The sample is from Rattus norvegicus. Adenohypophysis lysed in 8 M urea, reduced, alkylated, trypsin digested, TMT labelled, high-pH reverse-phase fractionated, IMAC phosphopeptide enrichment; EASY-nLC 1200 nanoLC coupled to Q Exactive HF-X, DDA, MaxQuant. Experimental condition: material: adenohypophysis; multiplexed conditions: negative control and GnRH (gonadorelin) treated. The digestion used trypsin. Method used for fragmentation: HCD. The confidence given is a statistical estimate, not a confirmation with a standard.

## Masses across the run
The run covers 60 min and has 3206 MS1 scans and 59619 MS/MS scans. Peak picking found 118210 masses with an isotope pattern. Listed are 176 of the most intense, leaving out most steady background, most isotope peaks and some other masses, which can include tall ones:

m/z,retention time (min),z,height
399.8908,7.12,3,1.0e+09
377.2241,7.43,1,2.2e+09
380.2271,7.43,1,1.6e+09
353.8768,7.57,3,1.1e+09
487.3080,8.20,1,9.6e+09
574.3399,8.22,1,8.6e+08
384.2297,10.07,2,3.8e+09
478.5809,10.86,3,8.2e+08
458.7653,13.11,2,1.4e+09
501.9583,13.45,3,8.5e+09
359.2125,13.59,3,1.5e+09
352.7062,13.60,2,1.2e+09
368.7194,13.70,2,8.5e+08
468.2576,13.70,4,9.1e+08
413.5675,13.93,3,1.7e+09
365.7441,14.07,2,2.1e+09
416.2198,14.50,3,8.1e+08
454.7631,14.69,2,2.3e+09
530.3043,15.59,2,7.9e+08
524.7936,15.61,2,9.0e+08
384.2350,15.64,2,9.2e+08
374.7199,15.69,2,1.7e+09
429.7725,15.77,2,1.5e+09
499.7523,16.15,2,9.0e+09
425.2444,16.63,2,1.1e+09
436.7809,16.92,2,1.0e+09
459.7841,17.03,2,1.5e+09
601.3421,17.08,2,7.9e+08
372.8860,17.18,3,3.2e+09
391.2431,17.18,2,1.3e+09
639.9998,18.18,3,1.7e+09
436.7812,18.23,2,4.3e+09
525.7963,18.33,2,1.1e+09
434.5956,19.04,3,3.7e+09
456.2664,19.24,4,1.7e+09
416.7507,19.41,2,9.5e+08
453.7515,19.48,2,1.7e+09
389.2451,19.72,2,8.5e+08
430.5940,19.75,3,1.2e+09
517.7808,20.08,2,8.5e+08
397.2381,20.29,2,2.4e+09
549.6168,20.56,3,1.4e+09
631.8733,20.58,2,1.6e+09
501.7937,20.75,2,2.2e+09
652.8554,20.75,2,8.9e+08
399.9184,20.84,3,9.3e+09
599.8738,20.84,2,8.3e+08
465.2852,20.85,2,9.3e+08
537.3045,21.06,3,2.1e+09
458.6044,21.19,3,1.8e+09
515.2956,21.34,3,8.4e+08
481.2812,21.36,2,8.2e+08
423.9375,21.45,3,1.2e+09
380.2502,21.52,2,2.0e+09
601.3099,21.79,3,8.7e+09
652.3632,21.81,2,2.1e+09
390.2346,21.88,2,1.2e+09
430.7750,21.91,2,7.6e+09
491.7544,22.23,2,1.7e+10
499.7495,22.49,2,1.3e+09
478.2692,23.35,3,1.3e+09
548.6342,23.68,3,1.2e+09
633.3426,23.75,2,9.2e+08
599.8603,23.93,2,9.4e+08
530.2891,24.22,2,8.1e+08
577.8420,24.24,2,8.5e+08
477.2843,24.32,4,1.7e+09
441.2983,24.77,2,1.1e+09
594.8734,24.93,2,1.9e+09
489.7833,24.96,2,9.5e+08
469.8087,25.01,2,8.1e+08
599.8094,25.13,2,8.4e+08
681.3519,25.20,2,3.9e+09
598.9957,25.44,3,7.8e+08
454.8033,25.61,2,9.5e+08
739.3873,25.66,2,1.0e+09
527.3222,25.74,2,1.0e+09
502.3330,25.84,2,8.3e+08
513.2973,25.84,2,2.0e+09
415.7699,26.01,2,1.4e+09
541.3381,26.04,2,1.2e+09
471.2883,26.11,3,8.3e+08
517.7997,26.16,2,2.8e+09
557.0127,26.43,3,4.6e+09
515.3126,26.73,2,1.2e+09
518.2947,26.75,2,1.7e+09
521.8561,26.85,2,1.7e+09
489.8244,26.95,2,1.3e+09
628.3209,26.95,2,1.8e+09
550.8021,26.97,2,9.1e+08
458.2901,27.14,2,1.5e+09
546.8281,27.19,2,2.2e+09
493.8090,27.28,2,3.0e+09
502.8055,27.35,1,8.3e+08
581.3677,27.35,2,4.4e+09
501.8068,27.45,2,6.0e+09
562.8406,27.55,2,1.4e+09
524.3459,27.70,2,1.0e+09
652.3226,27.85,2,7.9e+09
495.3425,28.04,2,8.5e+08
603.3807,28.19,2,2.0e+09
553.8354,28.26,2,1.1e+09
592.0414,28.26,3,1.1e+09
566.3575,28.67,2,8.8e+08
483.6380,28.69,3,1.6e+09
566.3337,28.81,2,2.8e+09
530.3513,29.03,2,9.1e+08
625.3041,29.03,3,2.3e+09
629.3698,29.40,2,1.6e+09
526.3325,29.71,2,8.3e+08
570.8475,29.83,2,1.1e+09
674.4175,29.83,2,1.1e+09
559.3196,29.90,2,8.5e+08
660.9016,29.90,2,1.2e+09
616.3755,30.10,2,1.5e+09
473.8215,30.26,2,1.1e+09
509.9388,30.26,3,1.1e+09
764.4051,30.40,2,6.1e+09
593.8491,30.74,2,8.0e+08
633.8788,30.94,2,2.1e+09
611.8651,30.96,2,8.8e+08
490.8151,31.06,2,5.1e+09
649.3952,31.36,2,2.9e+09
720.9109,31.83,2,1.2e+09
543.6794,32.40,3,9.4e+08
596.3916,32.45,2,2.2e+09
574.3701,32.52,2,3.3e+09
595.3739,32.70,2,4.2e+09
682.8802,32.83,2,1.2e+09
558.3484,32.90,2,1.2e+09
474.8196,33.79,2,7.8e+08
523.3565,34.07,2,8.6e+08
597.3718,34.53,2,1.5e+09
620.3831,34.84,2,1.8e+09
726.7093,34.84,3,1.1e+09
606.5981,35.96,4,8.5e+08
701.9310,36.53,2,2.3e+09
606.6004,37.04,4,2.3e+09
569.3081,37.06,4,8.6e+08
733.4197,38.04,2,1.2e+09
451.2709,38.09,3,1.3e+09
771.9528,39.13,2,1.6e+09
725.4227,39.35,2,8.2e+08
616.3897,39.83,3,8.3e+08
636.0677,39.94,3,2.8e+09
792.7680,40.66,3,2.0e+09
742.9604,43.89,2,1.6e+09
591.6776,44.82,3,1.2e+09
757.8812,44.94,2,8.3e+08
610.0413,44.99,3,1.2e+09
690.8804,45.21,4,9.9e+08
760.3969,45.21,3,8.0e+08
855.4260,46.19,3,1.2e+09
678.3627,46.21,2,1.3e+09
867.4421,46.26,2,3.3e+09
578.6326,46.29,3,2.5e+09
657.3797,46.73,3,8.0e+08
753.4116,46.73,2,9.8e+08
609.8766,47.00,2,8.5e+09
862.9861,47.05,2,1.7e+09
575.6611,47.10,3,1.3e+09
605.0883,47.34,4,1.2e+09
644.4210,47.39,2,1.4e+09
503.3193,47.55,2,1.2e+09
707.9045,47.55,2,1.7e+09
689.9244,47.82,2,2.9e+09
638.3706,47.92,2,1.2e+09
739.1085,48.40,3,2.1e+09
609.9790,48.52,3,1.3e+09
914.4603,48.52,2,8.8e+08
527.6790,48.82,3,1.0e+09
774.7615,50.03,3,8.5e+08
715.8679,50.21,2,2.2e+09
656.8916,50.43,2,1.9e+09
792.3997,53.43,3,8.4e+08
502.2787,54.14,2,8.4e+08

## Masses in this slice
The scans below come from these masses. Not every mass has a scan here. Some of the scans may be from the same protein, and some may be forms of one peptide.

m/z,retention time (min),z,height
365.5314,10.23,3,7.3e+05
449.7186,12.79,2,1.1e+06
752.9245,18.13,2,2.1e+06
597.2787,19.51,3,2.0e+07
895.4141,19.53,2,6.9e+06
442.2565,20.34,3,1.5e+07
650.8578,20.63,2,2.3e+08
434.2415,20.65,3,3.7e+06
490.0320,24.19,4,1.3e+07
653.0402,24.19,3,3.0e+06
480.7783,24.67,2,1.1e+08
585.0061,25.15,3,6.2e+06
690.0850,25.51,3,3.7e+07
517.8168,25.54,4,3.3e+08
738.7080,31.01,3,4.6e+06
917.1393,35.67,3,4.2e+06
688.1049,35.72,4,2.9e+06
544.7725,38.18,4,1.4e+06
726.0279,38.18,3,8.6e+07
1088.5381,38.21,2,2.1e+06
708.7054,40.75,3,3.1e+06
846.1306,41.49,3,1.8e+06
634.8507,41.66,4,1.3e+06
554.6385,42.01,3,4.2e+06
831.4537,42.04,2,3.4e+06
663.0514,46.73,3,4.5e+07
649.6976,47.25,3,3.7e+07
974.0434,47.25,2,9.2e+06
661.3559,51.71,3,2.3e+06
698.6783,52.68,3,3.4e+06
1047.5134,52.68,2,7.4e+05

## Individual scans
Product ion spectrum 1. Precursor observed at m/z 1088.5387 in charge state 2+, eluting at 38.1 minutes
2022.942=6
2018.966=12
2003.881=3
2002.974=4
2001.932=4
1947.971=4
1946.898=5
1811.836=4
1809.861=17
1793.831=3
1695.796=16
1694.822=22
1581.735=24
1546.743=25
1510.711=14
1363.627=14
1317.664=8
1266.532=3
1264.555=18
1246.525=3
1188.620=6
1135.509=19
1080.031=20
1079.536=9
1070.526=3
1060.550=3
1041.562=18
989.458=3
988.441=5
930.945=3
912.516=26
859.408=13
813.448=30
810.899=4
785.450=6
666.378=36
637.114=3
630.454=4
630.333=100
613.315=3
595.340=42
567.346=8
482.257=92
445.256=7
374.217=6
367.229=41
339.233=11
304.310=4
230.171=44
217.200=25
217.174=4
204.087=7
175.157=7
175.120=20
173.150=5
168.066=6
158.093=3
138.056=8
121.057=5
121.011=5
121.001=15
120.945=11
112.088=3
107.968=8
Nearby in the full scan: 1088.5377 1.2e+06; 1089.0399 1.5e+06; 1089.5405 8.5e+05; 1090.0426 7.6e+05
Assignments:
175.120	y_1+ +R
374.217	y_4+ +GAA
445.256	y_5+ +A
630.333	y_7+ +GQ
859.408	y_9+ +ND
988.441	y_10+ +E
1135.509	y_11+ +F
1264.555	y_12+ +E
1363.627	y_13+ +V
1510.711	y_14+ +F
1581.735	y_15+ +A
1694.822	y_16+ +I
1809.861	y_17+ +D
367.229	b_1+ +(tmt)-H
482.257	b_2+ +D
595.340	b_3+ +I
666.378	b_4+ +A
813.448	b_5+ +F
912.516	b_6+ +V
1041.562	b_7+ +E
1188.620	b_8+ +F
1317.664	b_9+ +E
1546.743	b_11+ +ND
2001.932	b_17+
158.093	y_1-NH3+
613.315	y_7-NH3+
339.233	a_1+
567.346	a_3+
785.450	a_5+
1079.536	precursor-H2O++
1080.031	precursor-NH3++
112.088	Imm-R-NH3
230.171	whole tag
Sequence: (tmt)-HDIAFVEFENDGQAGAAR - firm

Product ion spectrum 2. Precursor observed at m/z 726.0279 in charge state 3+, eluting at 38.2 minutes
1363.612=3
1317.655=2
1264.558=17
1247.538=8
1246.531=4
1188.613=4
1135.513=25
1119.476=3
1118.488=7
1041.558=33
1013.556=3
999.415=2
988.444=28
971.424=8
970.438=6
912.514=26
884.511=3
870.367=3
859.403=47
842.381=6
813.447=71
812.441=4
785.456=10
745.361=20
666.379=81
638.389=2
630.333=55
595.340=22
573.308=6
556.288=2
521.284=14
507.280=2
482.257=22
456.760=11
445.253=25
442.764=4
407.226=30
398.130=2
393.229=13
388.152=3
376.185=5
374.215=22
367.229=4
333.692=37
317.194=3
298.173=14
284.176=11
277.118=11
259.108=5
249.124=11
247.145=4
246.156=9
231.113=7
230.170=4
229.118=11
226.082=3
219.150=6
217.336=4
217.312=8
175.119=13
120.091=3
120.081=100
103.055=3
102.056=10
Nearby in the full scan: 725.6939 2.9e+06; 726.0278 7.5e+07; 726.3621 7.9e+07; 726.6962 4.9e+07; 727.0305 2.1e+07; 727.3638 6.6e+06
The same neutral mass as scan 1, at another charge and at about the same time. The peaks in common include scan 1's y_1+, y_4+, y_5+, y_7+, y_9+, y_10+, y_11+ and y_12+.
Assignments:
175.119	y_1+ +R
246.156	y_2+ +A
317.194	y_3+ +A
374.215	y_4+ +G
445.253	y_5+ +A
573.308	y_6+ +Q
630.333	y_7+ +G
745.361	y_8+ +D
859.403	y_9+ +N
988.444	y_10+ +E
1135.513	y_11+ +F
1264.558	y_12+ +E
367.229	b_1+ +(tmt)-H
482.257	b_2+ +D
595.340	b_3+ +I
298.173	b_3++
666.379	b_4+ +A
333.692	b_4++
813.447	b_5+ +F
407.226	b_5++
912.514	b_6+ +V
456.760	b_6++
1041.558	b_7+ +E
521.284	b_7++
556.288	y_6-NH3+
842.381	y_9-NH3+
970.438	y_10-H2O+
971.424	y_10-NH3+
1118.488	y_11-NH3+
1247.538	y_12-NH3+
785.456	a_5+
1013.556	a_7+
219.150	internal FV-CO
229.118	internal DI
247.145	internal FV
249.124	internal EF-CO
259.108	internal EF-H2O
277.118	internal EF
376.185	internal FVE
102.056	Imm-E
120.081	Imm-F
230.170	whole tag
Sequence: (tmt)-HDIAFVEFENDGQAGAAR - firm

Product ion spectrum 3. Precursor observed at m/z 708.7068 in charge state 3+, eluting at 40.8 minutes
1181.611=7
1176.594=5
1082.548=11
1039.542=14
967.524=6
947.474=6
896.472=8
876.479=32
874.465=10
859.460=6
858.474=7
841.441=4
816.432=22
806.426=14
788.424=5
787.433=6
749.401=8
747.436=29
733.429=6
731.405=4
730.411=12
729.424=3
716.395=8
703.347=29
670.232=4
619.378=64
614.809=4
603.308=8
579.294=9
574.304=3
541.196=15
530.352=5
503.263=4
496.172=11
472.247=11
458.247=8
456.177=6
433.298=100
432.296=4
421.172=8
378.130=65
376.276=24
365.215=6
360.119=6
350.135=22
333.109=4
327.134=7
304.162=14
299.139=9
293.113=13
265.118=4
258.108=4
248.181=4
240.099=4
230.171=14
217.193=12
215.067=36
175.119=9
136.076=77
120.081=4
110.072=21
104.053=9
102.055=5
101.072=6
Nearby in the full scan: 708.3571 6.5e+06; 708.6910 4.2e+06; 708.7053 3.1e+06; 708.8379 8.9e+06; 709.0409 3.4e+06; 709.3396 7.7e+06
Assignments:
175.119	y_1+ +R
733.429	y_7+
967.524	y_9+ +AY
1082.548	y_10+ +D
1181.611	y_11+ +V
749.401	b_5+
806.426	b_6+ +G
472.247	b_7++ +H
579.294	b_9++ +VD
614.809	b_10++ +A
716.395	y_7-NH3+
788.424	b_6-H2O+
350.135	internal DAY
110.072	Imm-H
120.081	Imm-F
136.076	Imm-Y
230.171	whole tag
Sequence: (tmt)-FSVADGHVDAYSTSAVLR - good
Looks chimeric with: (tmt)-ASDAEIMSSQSALALDER [z=3] - y_2+ 304.162, b_3+ 503.263, b_4+ 574.304, y_5+ 603.308, b_5+ 703.347, y_7+ 787.433, b_6+ 816.432, y_8+ 874.465, b_7+ 947.474, y_11+ 1176.594

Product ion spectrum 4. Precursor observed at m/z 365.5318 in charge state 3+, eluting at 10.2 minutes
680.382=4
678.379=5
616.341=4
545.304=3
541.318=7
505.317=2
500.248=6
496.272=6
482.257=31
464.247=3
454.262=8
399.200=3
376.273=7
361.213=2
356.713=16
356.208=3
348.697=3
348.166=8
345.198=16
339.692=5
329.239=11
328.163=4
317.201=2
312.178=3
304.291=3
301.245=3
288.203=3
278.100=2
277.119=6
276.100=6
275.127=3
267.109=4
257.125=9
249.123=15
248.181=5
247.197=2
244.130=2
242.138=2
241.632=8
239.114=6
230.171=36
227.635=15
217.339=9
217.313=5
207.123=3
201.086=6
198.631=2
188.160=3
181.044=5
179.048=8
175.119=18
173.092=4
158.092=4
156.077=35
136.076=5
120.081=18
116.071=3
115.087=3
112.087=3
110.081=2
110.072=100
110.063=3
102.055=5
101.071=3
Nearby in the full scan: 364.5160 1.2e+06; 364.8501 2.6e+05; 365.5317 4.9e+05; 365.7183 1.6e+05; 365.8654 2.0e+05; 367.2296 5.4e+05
Assignments:
156.077	y_1+ +H
257.125	y_2+ +T
328.163	y_3+ +A
399.200	y_4+ +A
500.248	y_5+ +T
345.198	b_1+ +(tmt)-D
482.257	b_2+ +H
241.632	b_2++
348.697	b_4++ +LT
239.114	y_2-H2O+
464.247	b_2-H2O+
678.379	b_4-H2O+
339.692	b_4-H2O++
317.201	a_1+
454.262	a_2+
173.092	internal TA
244.130	internal TAA
110.072	Imm-H
230.171	whole tag
Sequence: (tmt)-DHLTAATH - firm

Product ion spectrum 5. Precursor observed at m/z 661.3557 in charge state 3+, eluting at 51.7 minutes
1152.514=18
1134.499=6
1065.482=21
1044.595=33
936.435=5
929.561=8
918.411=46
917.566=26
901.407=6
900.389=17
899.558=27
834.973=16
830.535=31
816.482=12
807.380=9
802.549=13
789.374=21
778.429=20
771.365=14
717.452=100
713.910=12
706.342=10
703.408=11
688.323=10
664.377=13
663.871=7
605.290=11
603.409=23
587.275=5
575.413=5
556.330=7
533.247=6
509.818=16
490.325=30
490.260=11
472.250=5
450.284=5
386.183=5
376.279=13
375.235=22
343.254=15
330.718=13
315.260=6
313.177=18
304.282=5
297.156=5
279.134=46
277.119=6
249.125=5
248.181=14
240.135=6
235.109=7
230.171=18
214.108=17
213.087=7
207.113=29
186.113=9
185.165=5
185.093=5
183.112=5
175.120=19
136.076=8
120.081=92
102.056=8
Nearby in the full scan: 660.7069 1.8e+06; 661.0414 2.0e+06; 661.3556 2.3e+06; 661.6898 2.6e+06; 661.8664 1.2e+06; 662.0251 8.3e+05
Assignments: no assignments
Sequence: no reliable match

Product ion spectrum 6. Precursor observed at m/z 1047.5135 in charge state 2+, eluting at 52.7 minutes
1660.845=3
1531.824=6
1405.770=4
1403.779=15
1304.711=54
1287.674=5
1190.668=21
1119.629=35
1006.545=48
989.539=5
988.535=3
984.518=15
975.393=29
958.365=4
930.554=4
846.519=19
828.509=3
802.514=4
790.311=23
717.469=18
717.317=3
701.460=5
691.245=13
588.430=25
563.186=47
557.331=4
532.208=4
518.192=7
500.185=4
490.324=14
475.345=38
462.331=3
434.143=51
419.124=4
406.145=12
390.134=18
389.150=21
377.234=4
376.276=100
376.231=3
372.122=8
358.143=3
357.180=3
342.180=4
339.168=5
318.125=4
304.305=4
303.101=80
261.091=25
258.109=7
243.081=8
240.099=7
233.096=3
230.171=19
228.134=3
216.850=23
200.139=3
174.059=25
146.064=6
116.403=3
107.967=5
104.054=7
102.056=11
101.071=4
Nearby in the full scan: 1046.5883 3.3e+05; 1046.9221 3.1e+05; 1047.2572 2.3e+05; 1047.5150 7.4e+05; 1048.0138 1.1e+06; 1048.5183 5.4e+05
Assignments:
376.276	y_1+ +K(tmt)
475.345	y_2+ +V
588.430	y_3+ +L
717.469	y_4+ +E
846.519	y_5+ +E
1006.545	y_6+ +C(cam)
1119.629	y_7+ +L
1190.668	y_8+ +A
1304.711	y_9+ +N
1403.779	y_10+ +V
174.059	b_1+ +(ac)-M
303.101	b_2+ +E
434.143	b_3+ +M
563.186	b_4+ +E
691.245	b_5+ +Q
790.311	b_6+ +V
975.393	b_8+ +NA
828.509	y_5-H2O+
988.535	y_6-H2O+
1287.674	y_9-NH3+
958.365	b_8-NH3+
146.064	a_1+
406.145	a_3+
200.139	internal QV-CO
228.134	internal QV
233.096	internal EM-CO
240.099	internal EQ-H2O
243.081	internal EM-H2O
258.109	internal EQ
261.091	internal EM
339.168	internal EQV-H2O
342.180	internal QVN
357.180	internal EQV
372.122	internal EME-H2O
389.150	internal MEQ
390.134	internal EME
419.124	internal C(cam)EE
518.192	internal EMEQ
532.208	internal LC(cam)EE
101.071	Imm-Q
102.056	Imm-E
104.054	Imm-M
230.171	whole tag
Sequence: (ac)-MEMEQVNALC(cam)EELVK(tmt) - firm

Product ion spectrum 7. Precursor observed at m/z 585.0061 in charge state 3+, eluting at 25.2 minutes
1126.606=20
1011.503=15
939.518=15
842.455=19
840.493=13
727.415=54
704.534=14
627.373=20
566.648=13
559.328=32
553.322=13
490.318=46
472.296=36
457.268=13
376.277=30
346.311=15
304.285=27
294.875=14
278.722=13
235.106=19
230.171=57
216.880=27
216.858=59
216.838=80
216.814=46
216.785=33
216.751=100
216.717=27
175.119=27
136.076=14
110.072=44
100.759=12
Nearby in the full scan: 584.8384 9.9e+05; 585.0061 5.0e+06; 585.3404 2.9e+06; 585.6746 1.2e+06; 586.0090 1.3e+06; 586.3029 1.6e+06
Assignments:
376.277	y_1+ +K(tmt)
490.318	y_2+ +N
627.373	y_3+ +H
842.455	y_5+ +TN
559.328	b_3+ +(tmt)-LSE
727.415	b_5+ +PA
840.493	b_6+ +I
1126.606	b_9+ +ATN
110.072	Imm-H
230.171	whole tag
Sequence: (tmt)-LSEPAIATNHNK(tmt) - good

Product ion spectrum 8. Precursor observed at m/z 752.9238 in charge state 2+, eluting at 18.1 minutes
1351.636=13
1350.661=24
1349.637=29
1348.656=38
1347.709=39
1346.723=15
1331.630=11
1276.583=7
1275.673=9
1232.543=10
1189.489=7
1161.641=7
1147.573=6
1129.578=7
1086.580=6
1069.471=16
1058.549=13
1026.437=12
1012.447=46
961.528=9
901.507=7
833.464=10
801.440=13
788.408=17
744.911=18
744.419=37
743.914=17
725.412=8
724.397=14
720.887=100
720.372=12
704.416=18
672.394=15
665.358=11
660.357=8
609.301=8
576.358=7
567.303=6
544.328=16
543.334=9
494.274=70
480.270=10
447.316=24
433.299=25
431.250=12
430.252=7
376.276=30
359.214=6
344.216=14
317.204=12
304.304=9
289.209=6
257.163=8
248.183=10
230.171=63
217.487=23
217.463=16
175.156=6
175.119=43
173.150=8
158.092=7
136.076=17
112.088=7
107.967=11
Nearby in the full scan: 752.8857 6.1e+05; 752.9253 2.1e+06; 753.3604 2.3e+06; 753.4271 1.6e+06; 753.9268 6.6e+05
Assignments:
376.276	y_1+ +K(tmt)
447.316	y_2+ +A
576.358	y_3+ +E
704.416	y_4+ +Q
833.464	y_5+ +E
961.528	y_6+ +Q
1161.641	y_8+ +SL
344.216	b_1+ +(tmt)-N
431.250	b_2+ +S
544.328	b_3+ +L
672.394	b_4+ +Q
801.440	b_5+ +E
1058.549	b_7+ +QE
1129.578	b_8+ +A
743.914	precursor-H2O++
744.419	precursor-NH3++
230.171	whole tag
Sequence: (tmt)-NSLQEQEAK(tmt) - firm
Looks chimeric with: (tmt)-SYSSGGEDGYVR [z=2] - y_1+ 175.119, b_2+ 480.270, y_4+ 494.274, b_3+ 567.303, y_5+ 609.301, b_8+ 1012.447, b_9+ 1069.471, b_10+ 1232.543

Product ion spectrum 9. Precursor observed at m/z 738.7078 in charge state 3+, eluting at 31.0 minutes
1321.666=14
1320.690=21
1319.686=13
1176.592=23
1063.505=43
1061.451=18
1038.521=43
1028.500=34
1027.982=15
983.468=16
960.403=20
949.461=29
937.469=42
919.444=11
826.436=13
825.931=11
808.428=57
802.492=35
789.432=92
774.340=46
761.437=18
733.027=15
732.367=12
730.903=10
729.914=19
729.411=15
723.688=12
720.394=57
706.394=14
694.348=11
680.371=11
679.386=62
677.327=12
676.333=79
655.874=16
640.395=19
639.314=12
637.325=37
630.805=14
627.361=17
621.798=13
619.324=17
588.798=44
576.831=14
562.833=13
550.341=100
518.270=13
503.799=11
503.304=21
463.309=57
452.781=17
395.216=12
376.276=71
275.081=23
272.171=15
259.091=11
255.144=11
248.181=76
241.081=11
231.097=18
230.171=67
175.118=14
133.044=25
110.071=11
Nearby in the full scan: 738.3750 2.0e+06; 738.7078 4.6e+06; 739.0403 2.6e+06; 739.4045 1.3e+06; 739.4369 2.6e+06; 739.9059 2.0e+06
Assignments:
376.276	y_1+ +K(tmt)
463.309	y_2+ +S
550.341	y_3+ +S
679.386	y_4+ +E
808.428	y_5+ +E
937.469	y_6+ +E
1038.521	y_7+ +T
619.324	b_4+
789.432	b_6+ +GI
949.461	b_7+ +C(cam)
1063.505	b_8+ +N
1176.592	b_9+ +L
761.437	a_6+
733.027	precursor-NH3+++
133.044	Imm-C(cam)
230.171	whole tag
Sequence: (tmt)-SNSTGIC(cam)NLTEEESSK(tmt) - firm

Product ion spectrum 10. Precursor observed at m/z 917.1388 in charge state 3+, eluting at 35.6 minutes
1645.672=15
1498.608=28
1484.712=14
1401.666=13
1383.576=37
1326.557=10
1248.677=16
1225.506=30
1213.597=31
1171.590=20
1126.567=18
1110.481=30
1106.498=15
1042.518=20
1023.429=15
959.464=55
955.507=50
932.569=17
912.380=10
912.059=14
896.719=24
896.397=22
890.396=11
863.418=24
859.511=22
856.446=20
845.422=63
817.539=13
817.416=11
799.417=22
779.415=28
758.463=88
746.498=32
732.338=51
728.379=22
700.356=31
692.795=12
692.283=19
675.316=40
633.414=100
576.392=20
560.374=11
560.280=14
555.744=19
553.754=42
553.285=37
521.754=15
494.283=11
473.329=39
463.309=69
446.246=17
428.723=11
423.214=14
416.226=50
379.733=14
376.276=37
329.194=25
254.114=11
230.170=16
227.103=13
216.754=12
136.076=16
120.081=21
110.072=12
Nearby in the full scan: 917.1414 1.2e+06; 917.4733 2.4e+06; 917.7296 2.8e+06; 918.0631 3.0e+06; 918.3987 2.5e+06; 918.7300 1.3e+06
Assignments:
376.276	y_1+ +K(tmt)
463.309	y_2+ +S
576.392	y_3+ +L
633.414	y_4+ +G
746.498	y_5+ +L
817.539	y_6+ +A
932.569	y_7+ +D
446.246	b_2+ +(tmt)-ES
728.379	b_5+ +PGQ
799.417	b_6+ +A
955.507	b_8+ +GV
1171.590	b_10+ +SE
1401.666	b_12+ +TE
845.422	y_14-H2O++
230.170	whole tag
Sequence: (tmt)-ESPGQAGVSETENSSQDALGLSK(tmt) - firm

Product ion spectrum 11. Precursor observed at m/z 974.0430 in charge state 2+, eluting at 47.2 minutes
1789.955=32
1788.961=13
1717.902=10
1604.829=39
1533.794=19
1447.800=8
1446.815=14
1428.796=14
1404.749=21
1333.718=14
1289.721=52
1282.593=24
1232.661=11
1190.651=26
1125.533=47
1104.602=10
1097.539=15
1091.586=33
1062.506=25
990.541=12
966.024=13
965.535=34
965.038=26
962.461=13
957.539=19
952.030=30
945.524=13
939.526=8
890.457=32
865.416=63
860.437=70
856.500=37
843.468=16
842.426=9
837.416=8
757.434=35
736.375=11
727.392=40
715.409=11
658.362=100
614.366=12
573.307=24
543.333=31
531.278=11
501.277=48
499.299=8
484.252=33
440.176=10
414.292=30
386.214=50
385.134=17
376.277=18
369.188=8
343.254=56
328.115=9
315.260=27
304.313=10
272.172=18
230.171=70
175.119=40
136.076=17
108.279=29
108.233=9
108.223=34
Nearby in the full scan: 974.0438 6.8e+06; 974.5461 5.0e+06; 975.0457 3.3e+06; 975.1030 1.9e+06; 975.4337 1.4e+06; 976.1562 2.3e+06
Assignments:
175.119	y_1+ +R
501.277	y_4+ +PTQ
614.366	y_5+ +L
715.409	y_6+ +T
843.468	y_7+ +Q
990.541	y_8+ +F
1091.586	y_9+ +T
1190.651	y_10+ +V
1289.721	y_11+ +V
1404.749	y_12+ +D
1533.794	y_13+ +E
1604.829	y_14+ +A
343.254	b_1+ +(tmt)-L
414.292	b_2+ +A
543.333	b_3+ +E
658.362	b_4+ +D
757.434	b_5+ +V
856.500	b_6+ +V
957.539	b_7+ +T
1104.602	b_8+ +F
1232.661	b_9+ +Q
1333.718	b_10+ +T
1446.815	b_11+ +L
386.214	y_3-H2O+
484.252	y_4-NH3+
939.526	b_7-H2O+
1428.796	b_11-H2O+
315.260	a_1+
965.038	precursor-H2O++
965.535	precursor-NH3++
230.171	whole tag
Sequence: (tmt)-LAEDVVTFQTLPTQR - firm

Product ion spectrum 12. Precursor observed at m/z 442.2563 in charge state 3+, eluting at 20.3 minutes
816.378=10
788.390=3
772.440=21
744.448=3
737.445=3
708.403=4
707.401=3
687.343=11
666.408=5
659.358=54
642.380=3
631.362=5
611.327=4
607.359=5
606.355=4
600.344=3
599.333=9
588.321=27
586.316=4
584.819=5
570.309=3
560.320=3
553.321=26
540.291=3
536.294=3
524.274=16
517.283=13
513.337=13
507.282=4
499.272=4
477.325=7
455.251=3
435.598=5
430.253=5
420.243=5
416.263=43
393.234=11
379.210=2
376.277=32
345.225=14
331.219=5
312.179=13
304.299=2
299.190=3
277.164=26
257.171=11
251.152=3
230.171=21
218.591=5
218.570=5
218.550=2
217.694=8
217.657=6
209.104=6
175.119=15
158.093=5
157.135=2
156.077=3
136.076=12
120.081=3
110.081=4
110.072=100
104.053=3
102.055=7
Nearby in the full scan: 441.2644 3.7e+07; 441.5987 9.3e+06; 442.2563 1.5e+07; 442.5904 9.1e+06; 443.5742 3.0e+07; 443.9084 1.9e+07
Assignments:
175.119	y_1+ +R
345.225	y_3+ +GL
416.263	y_4+ +A
553.321	y_5+ +H
277.164	y_5++
666.408	y_6+ +L
737.445	y_7+ +A
430.253	b_2+ +(tmt)-AE
517.283	b_3+ +S
588.321	b_4+ +A
659.358	b_5+ +A
772.440	b_6+ +L
455.251	b_7++ +H
158.093	y_1-NH3+
536.294	y_5-NH3+
499.272	b_3-H2O+
570.309	b_4-H2O+
631.362	a_5+
744.448	a_6+
209.104	internal HA
251.152	internal LH
379.210	internal LHAG
102.055	Imm-E
110.072	Imm-H
230.171	whole tag
Sequence: (tmt)-AESAALHAGLR - firm

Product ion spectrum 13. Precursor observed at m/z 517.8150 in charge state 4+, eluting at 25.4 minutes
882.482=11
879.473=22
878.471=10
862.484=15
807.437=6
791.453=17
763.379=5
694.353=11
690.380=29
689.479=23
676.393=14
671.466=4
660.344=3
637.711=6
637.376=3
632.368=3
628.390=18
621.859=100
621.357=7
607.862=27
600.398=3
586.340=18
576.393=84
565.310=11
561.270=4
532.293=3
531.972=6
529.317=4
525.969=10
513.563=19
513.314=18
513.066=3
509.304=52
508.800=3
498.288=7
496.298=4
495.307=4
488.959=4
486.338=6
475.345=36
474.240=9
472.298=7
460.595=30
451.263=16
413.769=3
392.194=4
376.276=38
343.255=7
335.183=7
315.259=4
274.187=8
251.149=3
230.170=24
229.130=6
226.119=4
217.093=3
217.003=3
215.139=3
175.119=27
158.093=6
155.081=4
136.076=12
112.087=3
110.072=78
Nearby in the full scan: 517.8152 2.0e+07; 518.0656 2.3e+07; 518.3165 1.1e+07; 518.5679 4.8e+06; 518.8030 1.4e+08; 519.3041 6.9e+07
Assignments:
376.276	y_1+ +K(tmt)
475.345	y_2+ +V
576.393	y_3+ +T
689.479	y_4+ +L
413.769	y_5++ +H
474.240	b_2+ +(tmt)-ED
561.270	b_3+ +S
660.344	b_4+ +V
509.304	b_5++ +K(tmt)
586.340	b_7++ +PG
621.859	b_8++ +A
460.595	b_9+++ +H
498.288	b_10+++ +L
531.972	b_11+++ +T
671.466	y_4-H2O+
513.314	precursor-H2O++++
513.563	precursor-NH3++++
155.081	internal PG
215.139	internal LT
226.119	internal PGA
251.149	internal HL
451.263	internal HLTV
110.072	Imm-H
230.170	whole tag
Sequence: (tmt)-EDSVK(tmt)PGAHLTVK(tmt) - firm

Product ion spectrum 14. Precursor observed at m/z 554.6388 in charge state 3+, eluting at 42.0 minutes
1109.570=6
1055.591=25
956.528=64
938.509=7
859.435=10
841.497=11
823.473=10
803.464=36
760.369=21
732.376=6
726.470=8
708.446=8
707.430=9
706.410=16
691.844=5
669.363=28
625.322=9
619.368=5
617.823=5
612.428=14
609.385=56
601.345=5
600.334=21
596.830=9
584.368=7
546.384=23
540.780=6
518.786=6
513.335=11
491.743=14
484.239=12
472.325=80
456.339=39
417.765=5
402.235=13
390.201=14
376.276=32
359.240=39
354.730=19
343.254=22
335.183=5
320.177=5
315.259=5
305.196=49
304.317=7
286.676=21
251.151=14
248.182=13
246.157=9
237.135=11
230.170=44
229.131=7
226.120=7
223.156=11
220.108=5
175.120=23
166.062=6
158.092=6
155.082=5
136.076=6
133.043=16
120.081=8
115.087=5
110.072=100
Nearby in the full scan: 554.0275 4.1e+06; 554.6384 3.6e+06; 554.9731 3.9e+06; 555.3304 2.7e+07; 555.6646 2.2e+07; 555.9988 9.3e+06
Assignments:
376.276	y_1+ +K(tmt)
546.384	y_3+ +GL
706.410	y_4+ +C(cam)
803.464	y_5+ +P
402.235	y_5++
390.201	b_1+ +(tmt)-C(cam)
600.334	b_3+ +PI
760.369	b_4+ +C(cam)
859.435	b_5+ +V
732.376	a_4+
133.043	Imm-C(cam)
230.170	whole tag
Sequence: (tmt)-C(cam)PIC(cam)VPC(cam)GLK(tmt) - firm

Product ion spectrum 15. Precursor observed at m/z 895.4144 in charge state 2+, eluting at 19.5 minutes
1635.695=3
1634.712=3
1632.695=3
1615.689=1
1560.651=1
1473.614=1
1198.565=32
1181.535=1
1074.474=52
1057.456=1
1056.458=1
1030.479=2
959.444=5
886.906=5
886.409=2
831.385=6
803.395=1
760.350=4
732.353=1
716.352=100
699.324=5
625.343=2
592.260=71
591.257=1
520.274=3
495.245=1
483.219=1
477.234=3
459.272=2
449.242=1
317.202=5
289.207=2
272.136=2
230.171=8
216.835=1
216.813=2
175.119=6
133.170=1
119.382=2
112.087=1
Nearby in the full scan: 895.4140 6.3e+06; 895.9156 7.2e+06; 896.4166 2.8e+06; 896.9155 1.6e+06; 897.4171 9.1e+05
Assignments:
175.119	y_1+ +R
459.272	y_4+ +GLN
716.352	y_6+ +PC(cam)
1030.479	y_9+ +AQD
1198.565	y_11+ +PA
1473.614	y_13+ +C(cam)D
317.202	b_1+ +(tmt)-S
477.234	b_2+ +C(cam)
592.260	b_3+ +D
760.350	b_5+ +PA
831.385	b_6+ +A
959.444	b_7+ +Q
1074.474	b_8+ +D
272.136	y_2-NH3+
699.324	y_6-NH3+
1181.535	y_11-NH3+
1056.458	b_8-H2O+
1057.456	b_8-NH3+
289.207	a_1+
449.242	a_2+
732.353	a_5+
803.395	a_6+
886.409	precursor-H2O++
886.906	precursor-NH3++
483.219	internal PAAQD
112.087	Imm-R-NH3
230.171	whole tag
Sequence: (tmt)-SC(cam)DPAAQDPC(cam)GLNR - firm

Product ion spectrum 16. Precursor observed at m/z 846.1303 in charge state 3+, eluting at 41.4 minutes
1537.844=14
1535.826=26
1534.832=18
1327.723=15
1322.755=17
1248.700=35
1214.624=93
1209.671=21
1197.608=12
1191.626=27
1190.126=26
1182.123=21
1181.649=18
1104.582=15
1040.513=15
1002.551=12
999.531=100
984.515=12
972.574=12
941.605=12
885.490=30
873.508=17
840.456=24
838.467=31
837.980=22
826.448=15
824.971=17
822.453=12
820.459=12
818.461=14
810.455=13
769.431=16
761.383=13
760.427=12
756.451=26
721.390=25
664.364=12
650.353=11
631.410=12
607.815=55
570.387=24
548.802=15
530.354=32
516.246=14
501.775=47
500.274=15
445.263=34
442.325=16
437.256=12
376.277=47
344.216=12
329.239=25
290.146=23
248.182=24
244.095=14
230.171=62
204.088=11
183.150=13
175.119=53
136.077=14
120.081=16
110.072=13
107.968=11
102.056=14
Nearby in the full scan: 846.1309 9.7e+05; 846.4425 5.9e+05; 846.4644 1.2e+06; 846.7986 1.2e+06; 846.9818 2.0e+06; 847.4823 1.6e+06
Assignments:
175.119	y_1+ +R
290.146	y_2+ +D
516.246	y_4+ +PE
873.508	y_5+ +K(tmt)
437.256	y_5++
1002.551	y_6+ +E
501.775	y_6++
1214.624	y_8+ +PD
607.815	y_8++
1327.723	y_9+ +L
664.364	y_9++
1537.844	y_11+ +PL
769.431	y_11++
826.448	y_12++ +N
1104.582	y_17++
329.239	b_1+ +(tmt)-V
442.325	b_2+ +L
570.387	b_3+ +Q
756.451	b_5+ +GE
885.490	b_6+ +E
999.531	b_7+ +N
1209.671	b_9+ +PL
1322.755	b_10+ +L
1534.832	b_12+ +PD
1181.649	b_17++
1197.608	y_8-NH3+
760.427	y_11-H2O++
840.456	precursor-NH3+++
244.095	internal EN
102.056	Imm-E
230.171	whole tag
1535.826	b_12+ iso1
Sequence: (tmt)-VLQGEENPLLPDEK(tmt)PEDR - firm

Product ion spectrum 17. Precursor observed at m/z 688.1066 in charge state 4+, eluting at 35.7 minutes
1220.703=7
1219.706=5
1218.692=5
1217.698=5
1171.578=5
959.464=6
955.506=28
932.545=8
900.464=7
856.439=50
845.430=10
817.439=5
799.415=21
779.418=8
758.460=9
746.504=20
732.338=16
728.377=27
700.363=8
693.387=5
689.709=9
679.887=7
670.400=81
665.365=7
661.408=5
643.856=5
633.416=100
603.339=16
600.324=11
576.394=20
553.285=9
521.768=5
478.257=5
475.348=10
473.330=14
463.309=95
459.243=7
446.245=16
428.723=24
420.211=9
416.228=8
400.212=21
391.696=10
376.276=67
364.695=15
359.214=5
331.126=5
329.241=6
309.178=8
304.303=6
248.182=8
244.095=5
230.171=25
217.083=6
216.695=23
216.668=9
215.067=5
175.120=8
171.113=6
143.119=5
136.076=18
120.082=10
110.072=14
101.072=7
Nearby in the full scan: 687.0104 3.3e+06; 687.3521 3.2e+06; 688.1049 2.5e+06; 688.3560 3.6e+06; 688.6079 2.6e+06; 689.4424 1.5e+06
The same neutral mass as scan 10, at another charge and at about the same time. Recurring here: scan 10's b_6+, b_8+, b_10+, y_1+, y_2+, y_3+, y_4+ and y_5+.
Assignments:
376.276	y_1+ +K(tmt)
463.309	y_2+ +S
576.394	y_3+ +L
633.416	y_4+ +G
746.504	y_5+ +L
359.214	b_1+ +(tmt)-E
446.245	b_2+ +S
600.324	b_4+ +PG
728.377	b_5+ +Q
799.415	b_6+ +A
856.439	b_7+ +G
955.506	b_8+ +V
1171.578	b_10+ +SE
845.430	y_14-H2O++
143.119	internal LG-CO
171.113	internal LG
217.083	internal SE
244.095	internal EN
331.126	internal ENS
101.072	Imm-Q
230.171	whole tag
Sequence: (tmt)-ESPGQAGVSETENSSQDALGLSK(tmt) - firm

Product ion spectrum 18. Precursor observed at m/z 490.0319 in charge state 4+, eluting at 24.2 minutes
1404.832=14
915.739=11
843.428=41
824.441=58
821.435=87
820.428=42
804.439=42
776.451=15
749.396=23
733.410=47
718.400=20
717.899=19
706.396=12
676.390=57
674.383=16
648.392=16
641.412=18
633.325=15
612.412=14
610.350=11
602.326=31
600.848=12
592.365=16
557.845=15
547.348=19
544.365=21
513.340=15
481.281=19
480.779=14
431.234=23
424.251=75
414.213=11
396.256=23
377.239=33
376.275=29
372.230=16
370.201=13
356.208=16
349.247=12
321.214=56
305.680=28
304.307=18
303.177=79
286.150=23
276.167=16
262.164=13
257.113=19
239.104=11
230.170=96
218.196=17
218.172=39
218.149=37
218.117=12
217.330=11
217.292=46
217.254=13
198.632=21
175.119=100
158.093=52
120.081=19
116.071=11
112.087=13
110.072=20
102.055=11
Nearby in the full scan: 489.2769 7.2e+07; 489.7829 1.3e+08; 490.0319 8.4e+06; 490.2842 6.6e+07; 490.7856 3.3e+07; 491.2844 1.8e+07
Assignments:
175.119	y_1+ +R
303.177	y_2+ +Q
431.234	y_3+ +Q
843.428	y_7+
600.848	y_8++ +K(tmt)
674.383	y_9++ +F
717.899	y_10++ +S
424.251	b_2+ +(tmt)-GH
262.164	b_3++ +V
610.350	b_4+ +S
305.680	b_4++
557.845	b_6++ +FK(tmt)
372.230	b_6+++
158.093	y_1-NH3+
286.150	y_2-NH3+
414.213	y_3-NH3+
396.256	a_2+
592.365	internal SFK(tmt)
110.072	Imm-H
112.087	Imm-R-NH3
120.081	Imm-F
230.170	whole tag
718.400	y_10++ iso1
Sequence: (tmt)-GHVSFK(tmt)PSLDQQR - firm

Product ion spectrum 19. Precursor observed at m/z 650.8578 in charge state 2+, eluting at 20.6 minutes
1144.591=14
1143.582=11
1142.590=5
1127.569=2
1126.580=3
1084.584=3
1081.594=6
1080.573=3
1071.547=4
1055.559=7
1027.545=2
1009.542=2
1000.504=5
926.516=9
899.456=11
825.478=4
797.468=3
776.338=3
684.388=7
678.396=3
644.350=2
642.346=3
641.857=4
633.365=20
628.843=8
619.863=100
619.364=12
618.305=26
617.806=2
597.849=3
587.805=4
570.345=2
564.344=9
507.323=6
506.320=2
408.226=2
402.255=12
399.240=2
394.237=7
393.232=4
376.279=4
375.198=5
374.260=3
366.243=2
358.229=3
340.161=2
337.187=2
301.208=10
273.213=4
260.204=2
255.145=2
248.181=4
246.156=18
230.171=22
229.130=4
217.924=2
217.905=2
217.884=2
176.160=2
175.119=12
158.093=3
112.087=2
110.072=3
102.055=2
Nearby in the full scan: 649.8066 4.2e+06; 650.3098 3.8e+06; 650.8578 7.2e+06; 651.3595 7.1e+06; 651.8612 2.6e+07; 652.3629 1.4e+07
Assignments:
175.119	y_1+ +R
246.156	y_2+ +A
375.198	y_3+ +E
899.456	y_8+
1000.504	y_9+ +T
301.208	b_1+ +(tmt)-A
402.255	b_2+ +T
570.345	b_4+ +PA
684.388	b_5+ +N
797.468	b_6+ +L
926.516	b_7+ +E
1055.559	b_8+ +E
158.093	y_1-NH3+
229.130	y_2-NH3+
273.213	a_1+
374.260	a_2+
641.857	precursor-H2O++
642.346	precursor-NH3++
102.055	Imm-E
112.087	Imm-R-NH3
230.171	whole tag
Sequence: (tmt)-ATPANLEEAR - firm

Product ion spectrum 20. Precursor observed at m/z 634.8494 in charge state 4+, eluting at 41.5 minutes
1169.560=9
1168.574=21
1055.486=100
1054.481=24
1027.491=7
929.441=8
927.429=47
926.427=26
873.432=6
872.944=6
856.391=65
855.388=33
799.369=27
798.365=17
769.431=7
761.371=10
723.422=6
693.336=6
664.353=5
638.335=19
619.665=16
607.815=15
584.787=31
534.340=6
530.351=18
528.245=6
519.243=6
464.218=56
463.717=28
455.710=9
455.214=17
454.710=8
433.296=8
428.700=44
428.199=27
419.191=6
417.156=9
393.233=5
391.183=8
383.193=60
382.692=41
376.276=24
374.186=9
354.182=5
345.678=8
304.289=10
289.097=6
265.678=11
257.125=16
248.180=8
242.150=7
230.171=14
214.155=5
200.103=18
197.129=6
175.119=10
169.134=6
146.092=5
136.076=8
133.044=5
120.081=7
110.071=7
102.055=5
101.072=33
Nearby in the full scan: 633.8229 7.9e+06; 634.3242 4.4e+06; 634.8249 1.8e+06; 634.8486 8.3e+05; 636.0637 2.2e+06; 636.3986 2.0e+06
The same neutral mass as scan 16, at another charge and at about the same time. Shared peaks include scan 16's y_1+, y_8++, y_9++ and y_11++.
Assignments:
175.119	y_1+ +R
419.191	y_3+ +ED
607.815	y_8++
664.353	y_9++ +L
769.431	y_11++ +PL
101.072	Imm-Q
102.055	Imm-E
230.171	whole tag
Sequence: (tmt)-VLQGEENPLLPDEK(tmt)PEDR - tentative

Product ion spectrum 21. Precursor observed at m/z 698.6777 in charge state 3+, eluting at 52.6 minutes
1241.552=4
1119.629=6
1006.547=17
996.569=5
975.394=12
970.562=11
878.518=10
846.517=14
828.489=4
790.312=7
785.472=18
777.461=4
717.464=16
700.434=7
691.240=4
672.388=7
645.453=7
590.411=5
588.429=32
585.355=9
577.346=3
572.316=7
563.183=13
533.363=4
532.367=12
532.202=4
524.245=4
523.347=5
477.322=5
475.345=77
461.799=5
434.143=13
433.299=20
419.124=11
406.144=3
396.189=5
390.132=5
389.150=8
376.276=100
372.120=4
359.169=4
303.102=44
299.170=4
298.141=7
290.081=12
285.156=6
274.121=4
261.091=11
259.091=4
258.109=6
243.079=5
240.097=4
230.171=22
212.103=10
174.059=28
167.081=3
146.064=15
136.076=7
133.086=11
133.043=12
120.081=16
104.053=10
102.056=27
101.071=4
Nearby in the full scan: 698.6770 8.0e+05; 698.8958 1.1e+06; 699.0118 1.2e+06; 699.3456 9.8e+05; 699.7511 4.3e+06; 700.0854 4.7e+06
The same neutral mass as scan 6, at another charge and at about the same time. Shared peaks include that scan's b_6+, b_8+, y_1+, y_2+, y_3+, y_5+, y_6+ and y_7+.
Assignments:
376.276	y_1+ +K(tmt)
475.345	y_2+ +V
588.429	y_3+ +L
846.517	y_5+ +EE
1006.547	y_6+ +C(cam)
1119.629	y_7+ +L
174.059	b_1+ +(ac)-M
303.102	b_2+ +E
434.143	b_3+ +M
563.183	b_4+ +E
691.240	b_5+ +Q
790.312	b_6+ +V
975.394	b_8+ +NA
146.064	a_1+
406.144	a_3+
240.097	internal EQ-H2O
243.079	internal EM-H2O
258.109	internal EQ
259.091	internal EE
261.091	internal EM
274.121	internal LC(cam)
285.156	internal VNA
290.081	internal C(cam)E
299.170	internal NAL
372.120	internal EME-H2O
389.150	internal MEQ
390.132	internal EME
419.124	internal C(cam)EE
101.071	Imm-Q
102.056	Imm-E
104.053	Imm-M
133.043	Imm-C(cam)
230.171	whole tag
Sequence: (ac)-MEMEQVNALC(cam)EELVK(tmt) - firm

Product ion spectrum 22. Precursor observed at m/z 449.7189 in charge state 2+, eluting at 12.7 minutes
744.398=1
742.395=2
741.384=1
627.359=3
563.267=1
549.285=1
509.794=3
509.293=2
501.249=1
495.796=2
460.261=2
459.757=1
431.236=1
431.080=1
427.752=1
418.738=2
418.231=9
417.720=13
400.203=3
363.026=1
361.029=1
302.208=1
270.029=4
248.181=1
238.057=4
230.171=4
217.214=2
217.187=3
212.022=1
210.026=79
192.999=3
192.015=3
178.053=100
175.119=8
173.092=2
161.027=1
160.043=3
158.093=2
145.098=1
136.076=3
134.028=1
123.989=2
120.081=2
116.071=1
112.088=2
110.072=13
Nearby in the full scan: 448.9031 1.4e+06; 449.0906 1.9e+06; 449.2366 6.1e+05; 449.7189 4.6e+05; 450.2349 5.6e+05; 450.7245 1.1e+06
Assignments: no assignments
Sequence: none found

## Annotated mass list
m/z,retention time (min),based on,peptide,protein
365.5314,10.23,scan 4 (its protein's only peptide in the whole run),(tmt)-DHLTAATH,Ctbp1 (rests on one peptide)
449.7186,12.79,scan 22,unlabelled,-
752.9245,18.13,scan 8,(tmt)-NSLQEQEAK(tmt),Usp34
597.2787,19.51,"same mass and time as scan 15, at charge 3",(tmt)-SC(cam)DPAAQDPC(cam)GLNR,Xpo5
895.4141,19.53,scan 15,(tmt)-SC(cam)DPAAQDPC(cam)GLNR,Xpo5
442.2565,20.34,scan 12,(tmt)-AESAALHAGLR,Tacc1
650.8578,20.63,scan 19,(tmt)-ATPANLEEAR,Itih3
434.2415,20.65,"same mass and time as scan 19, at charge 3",(tmt)-ATPANLEEAR,Itih3
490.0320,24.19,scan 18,(tmt)-GHVSFK(tmt)PSLDQQR,Itih3
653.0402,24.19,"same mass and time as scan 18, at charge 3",(tmt)-GHVSFK(tmt)PSLDQQR,Itih3
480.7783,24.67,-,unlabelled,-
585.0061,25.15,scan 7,(tmt)-LSEPAIATNHNK(tmt),Usp34
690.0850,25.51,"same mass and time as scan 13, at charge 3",(tmt)-EDSVK(tmt)PGAHLTVK(tmt),Hnrnpa3
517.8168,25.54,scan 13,(tmt)-EDSVK(tmt)PGAHLTVK(tmt),Hnrnpa3
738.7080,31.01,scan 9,(tmt)-SNSTGIC(cam)NLTEEESSK(tmt),Usp34
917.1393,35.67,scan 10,(tmt)-ESPGQAGVSETENSSQDALGLSK(tmt),Ppfia1
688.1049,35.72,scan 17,(tmt)-ESPGQAGVSETENSSQDALGLSK(tmt),Ppfia1
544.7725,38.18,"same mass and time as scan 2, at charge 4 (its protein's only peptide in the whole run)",(tmt)-HDIAFVEFENDGQAGAAR,Snrpb2 (rests on one peptide)
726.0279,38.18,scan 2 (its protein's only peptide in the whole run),(tmt)-HDIAFVEFENDGQAGAAR,Snrpb2 (rests on one peptide)
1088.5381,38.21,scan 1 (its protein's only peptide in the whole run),(tmt)-HDIAFVEFENDGQAGAAR,Snrpb2 (rests on one peptide)
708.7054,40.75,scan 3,(tmt)-FSVADGHVDAYSTSAVLR,Ppfia1
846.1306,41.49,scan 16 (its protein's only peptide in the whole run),(tmt)-VLQGEENPLLPDEK(tmt)PEDR,Art3 (rests on one peptide)
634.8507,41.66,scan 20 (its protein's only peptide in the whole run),(tmt)-VLQGEENPLLPDEK(tmt)PEDR (uncertain),"Art3, if the peptide is right (rests on one peptide)"
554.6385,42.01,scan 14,(tmt)-C(cam)PIC(cam)VPC(cam)GLK(tmt),Xpo5
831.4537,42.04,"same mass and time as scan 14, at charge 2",(tmt)-C(cam)PIC(cam)VPC(cam)GLK(tmt),Xpo5
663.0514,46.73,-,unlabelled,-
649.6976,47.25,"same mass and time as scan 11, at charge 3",(tmt)-LAEDVVTFQTLPTQR,Xpo5
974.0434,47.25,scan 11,(tmt)-LAEDVVTFQTLPTQR,Xpo5
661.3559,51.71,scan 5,unlabelled,-
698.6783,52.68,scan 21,(ac)-MEMEQVNALC(cam)EELVK(tmt),Xpo5
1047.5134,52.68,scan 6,(ac)-MEMEQVNALC(cam)EELVK(tmt),Xpo5

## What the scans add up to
- Scans 3, 10 and 17: 2 peptides of PTPRF interacting protein alpha 1 (Ppfia1, A0A0G2K3L9). These scans cover residues 560-577 and 859-881 of its 1266 residues.
- Scans 6, 11, 14, 15 and 21: 4 peptides of Exportin-5 (Xpo5, A0A8I6AKL8). These scans cover residues 1-15, 44-53, 160-174 and 722-735 of its 1221 residues.
- Scans 7, 8 and 9: 3 peptides of Ubiquitin carboxyl-terminal hydrolase 34 (Usp34, A0A8I5ZVK3). These scans cover residues 126-141, 2828-2839 and 3372-3380 of its 3583 residues.
- Scans 18 and 19: 2 peptides of Inter-alpha-trypsin inhibitor heavy chain H3 (Itih3, Q63416). These scans cover residues 222-234 and 339-348 of its 887 residues.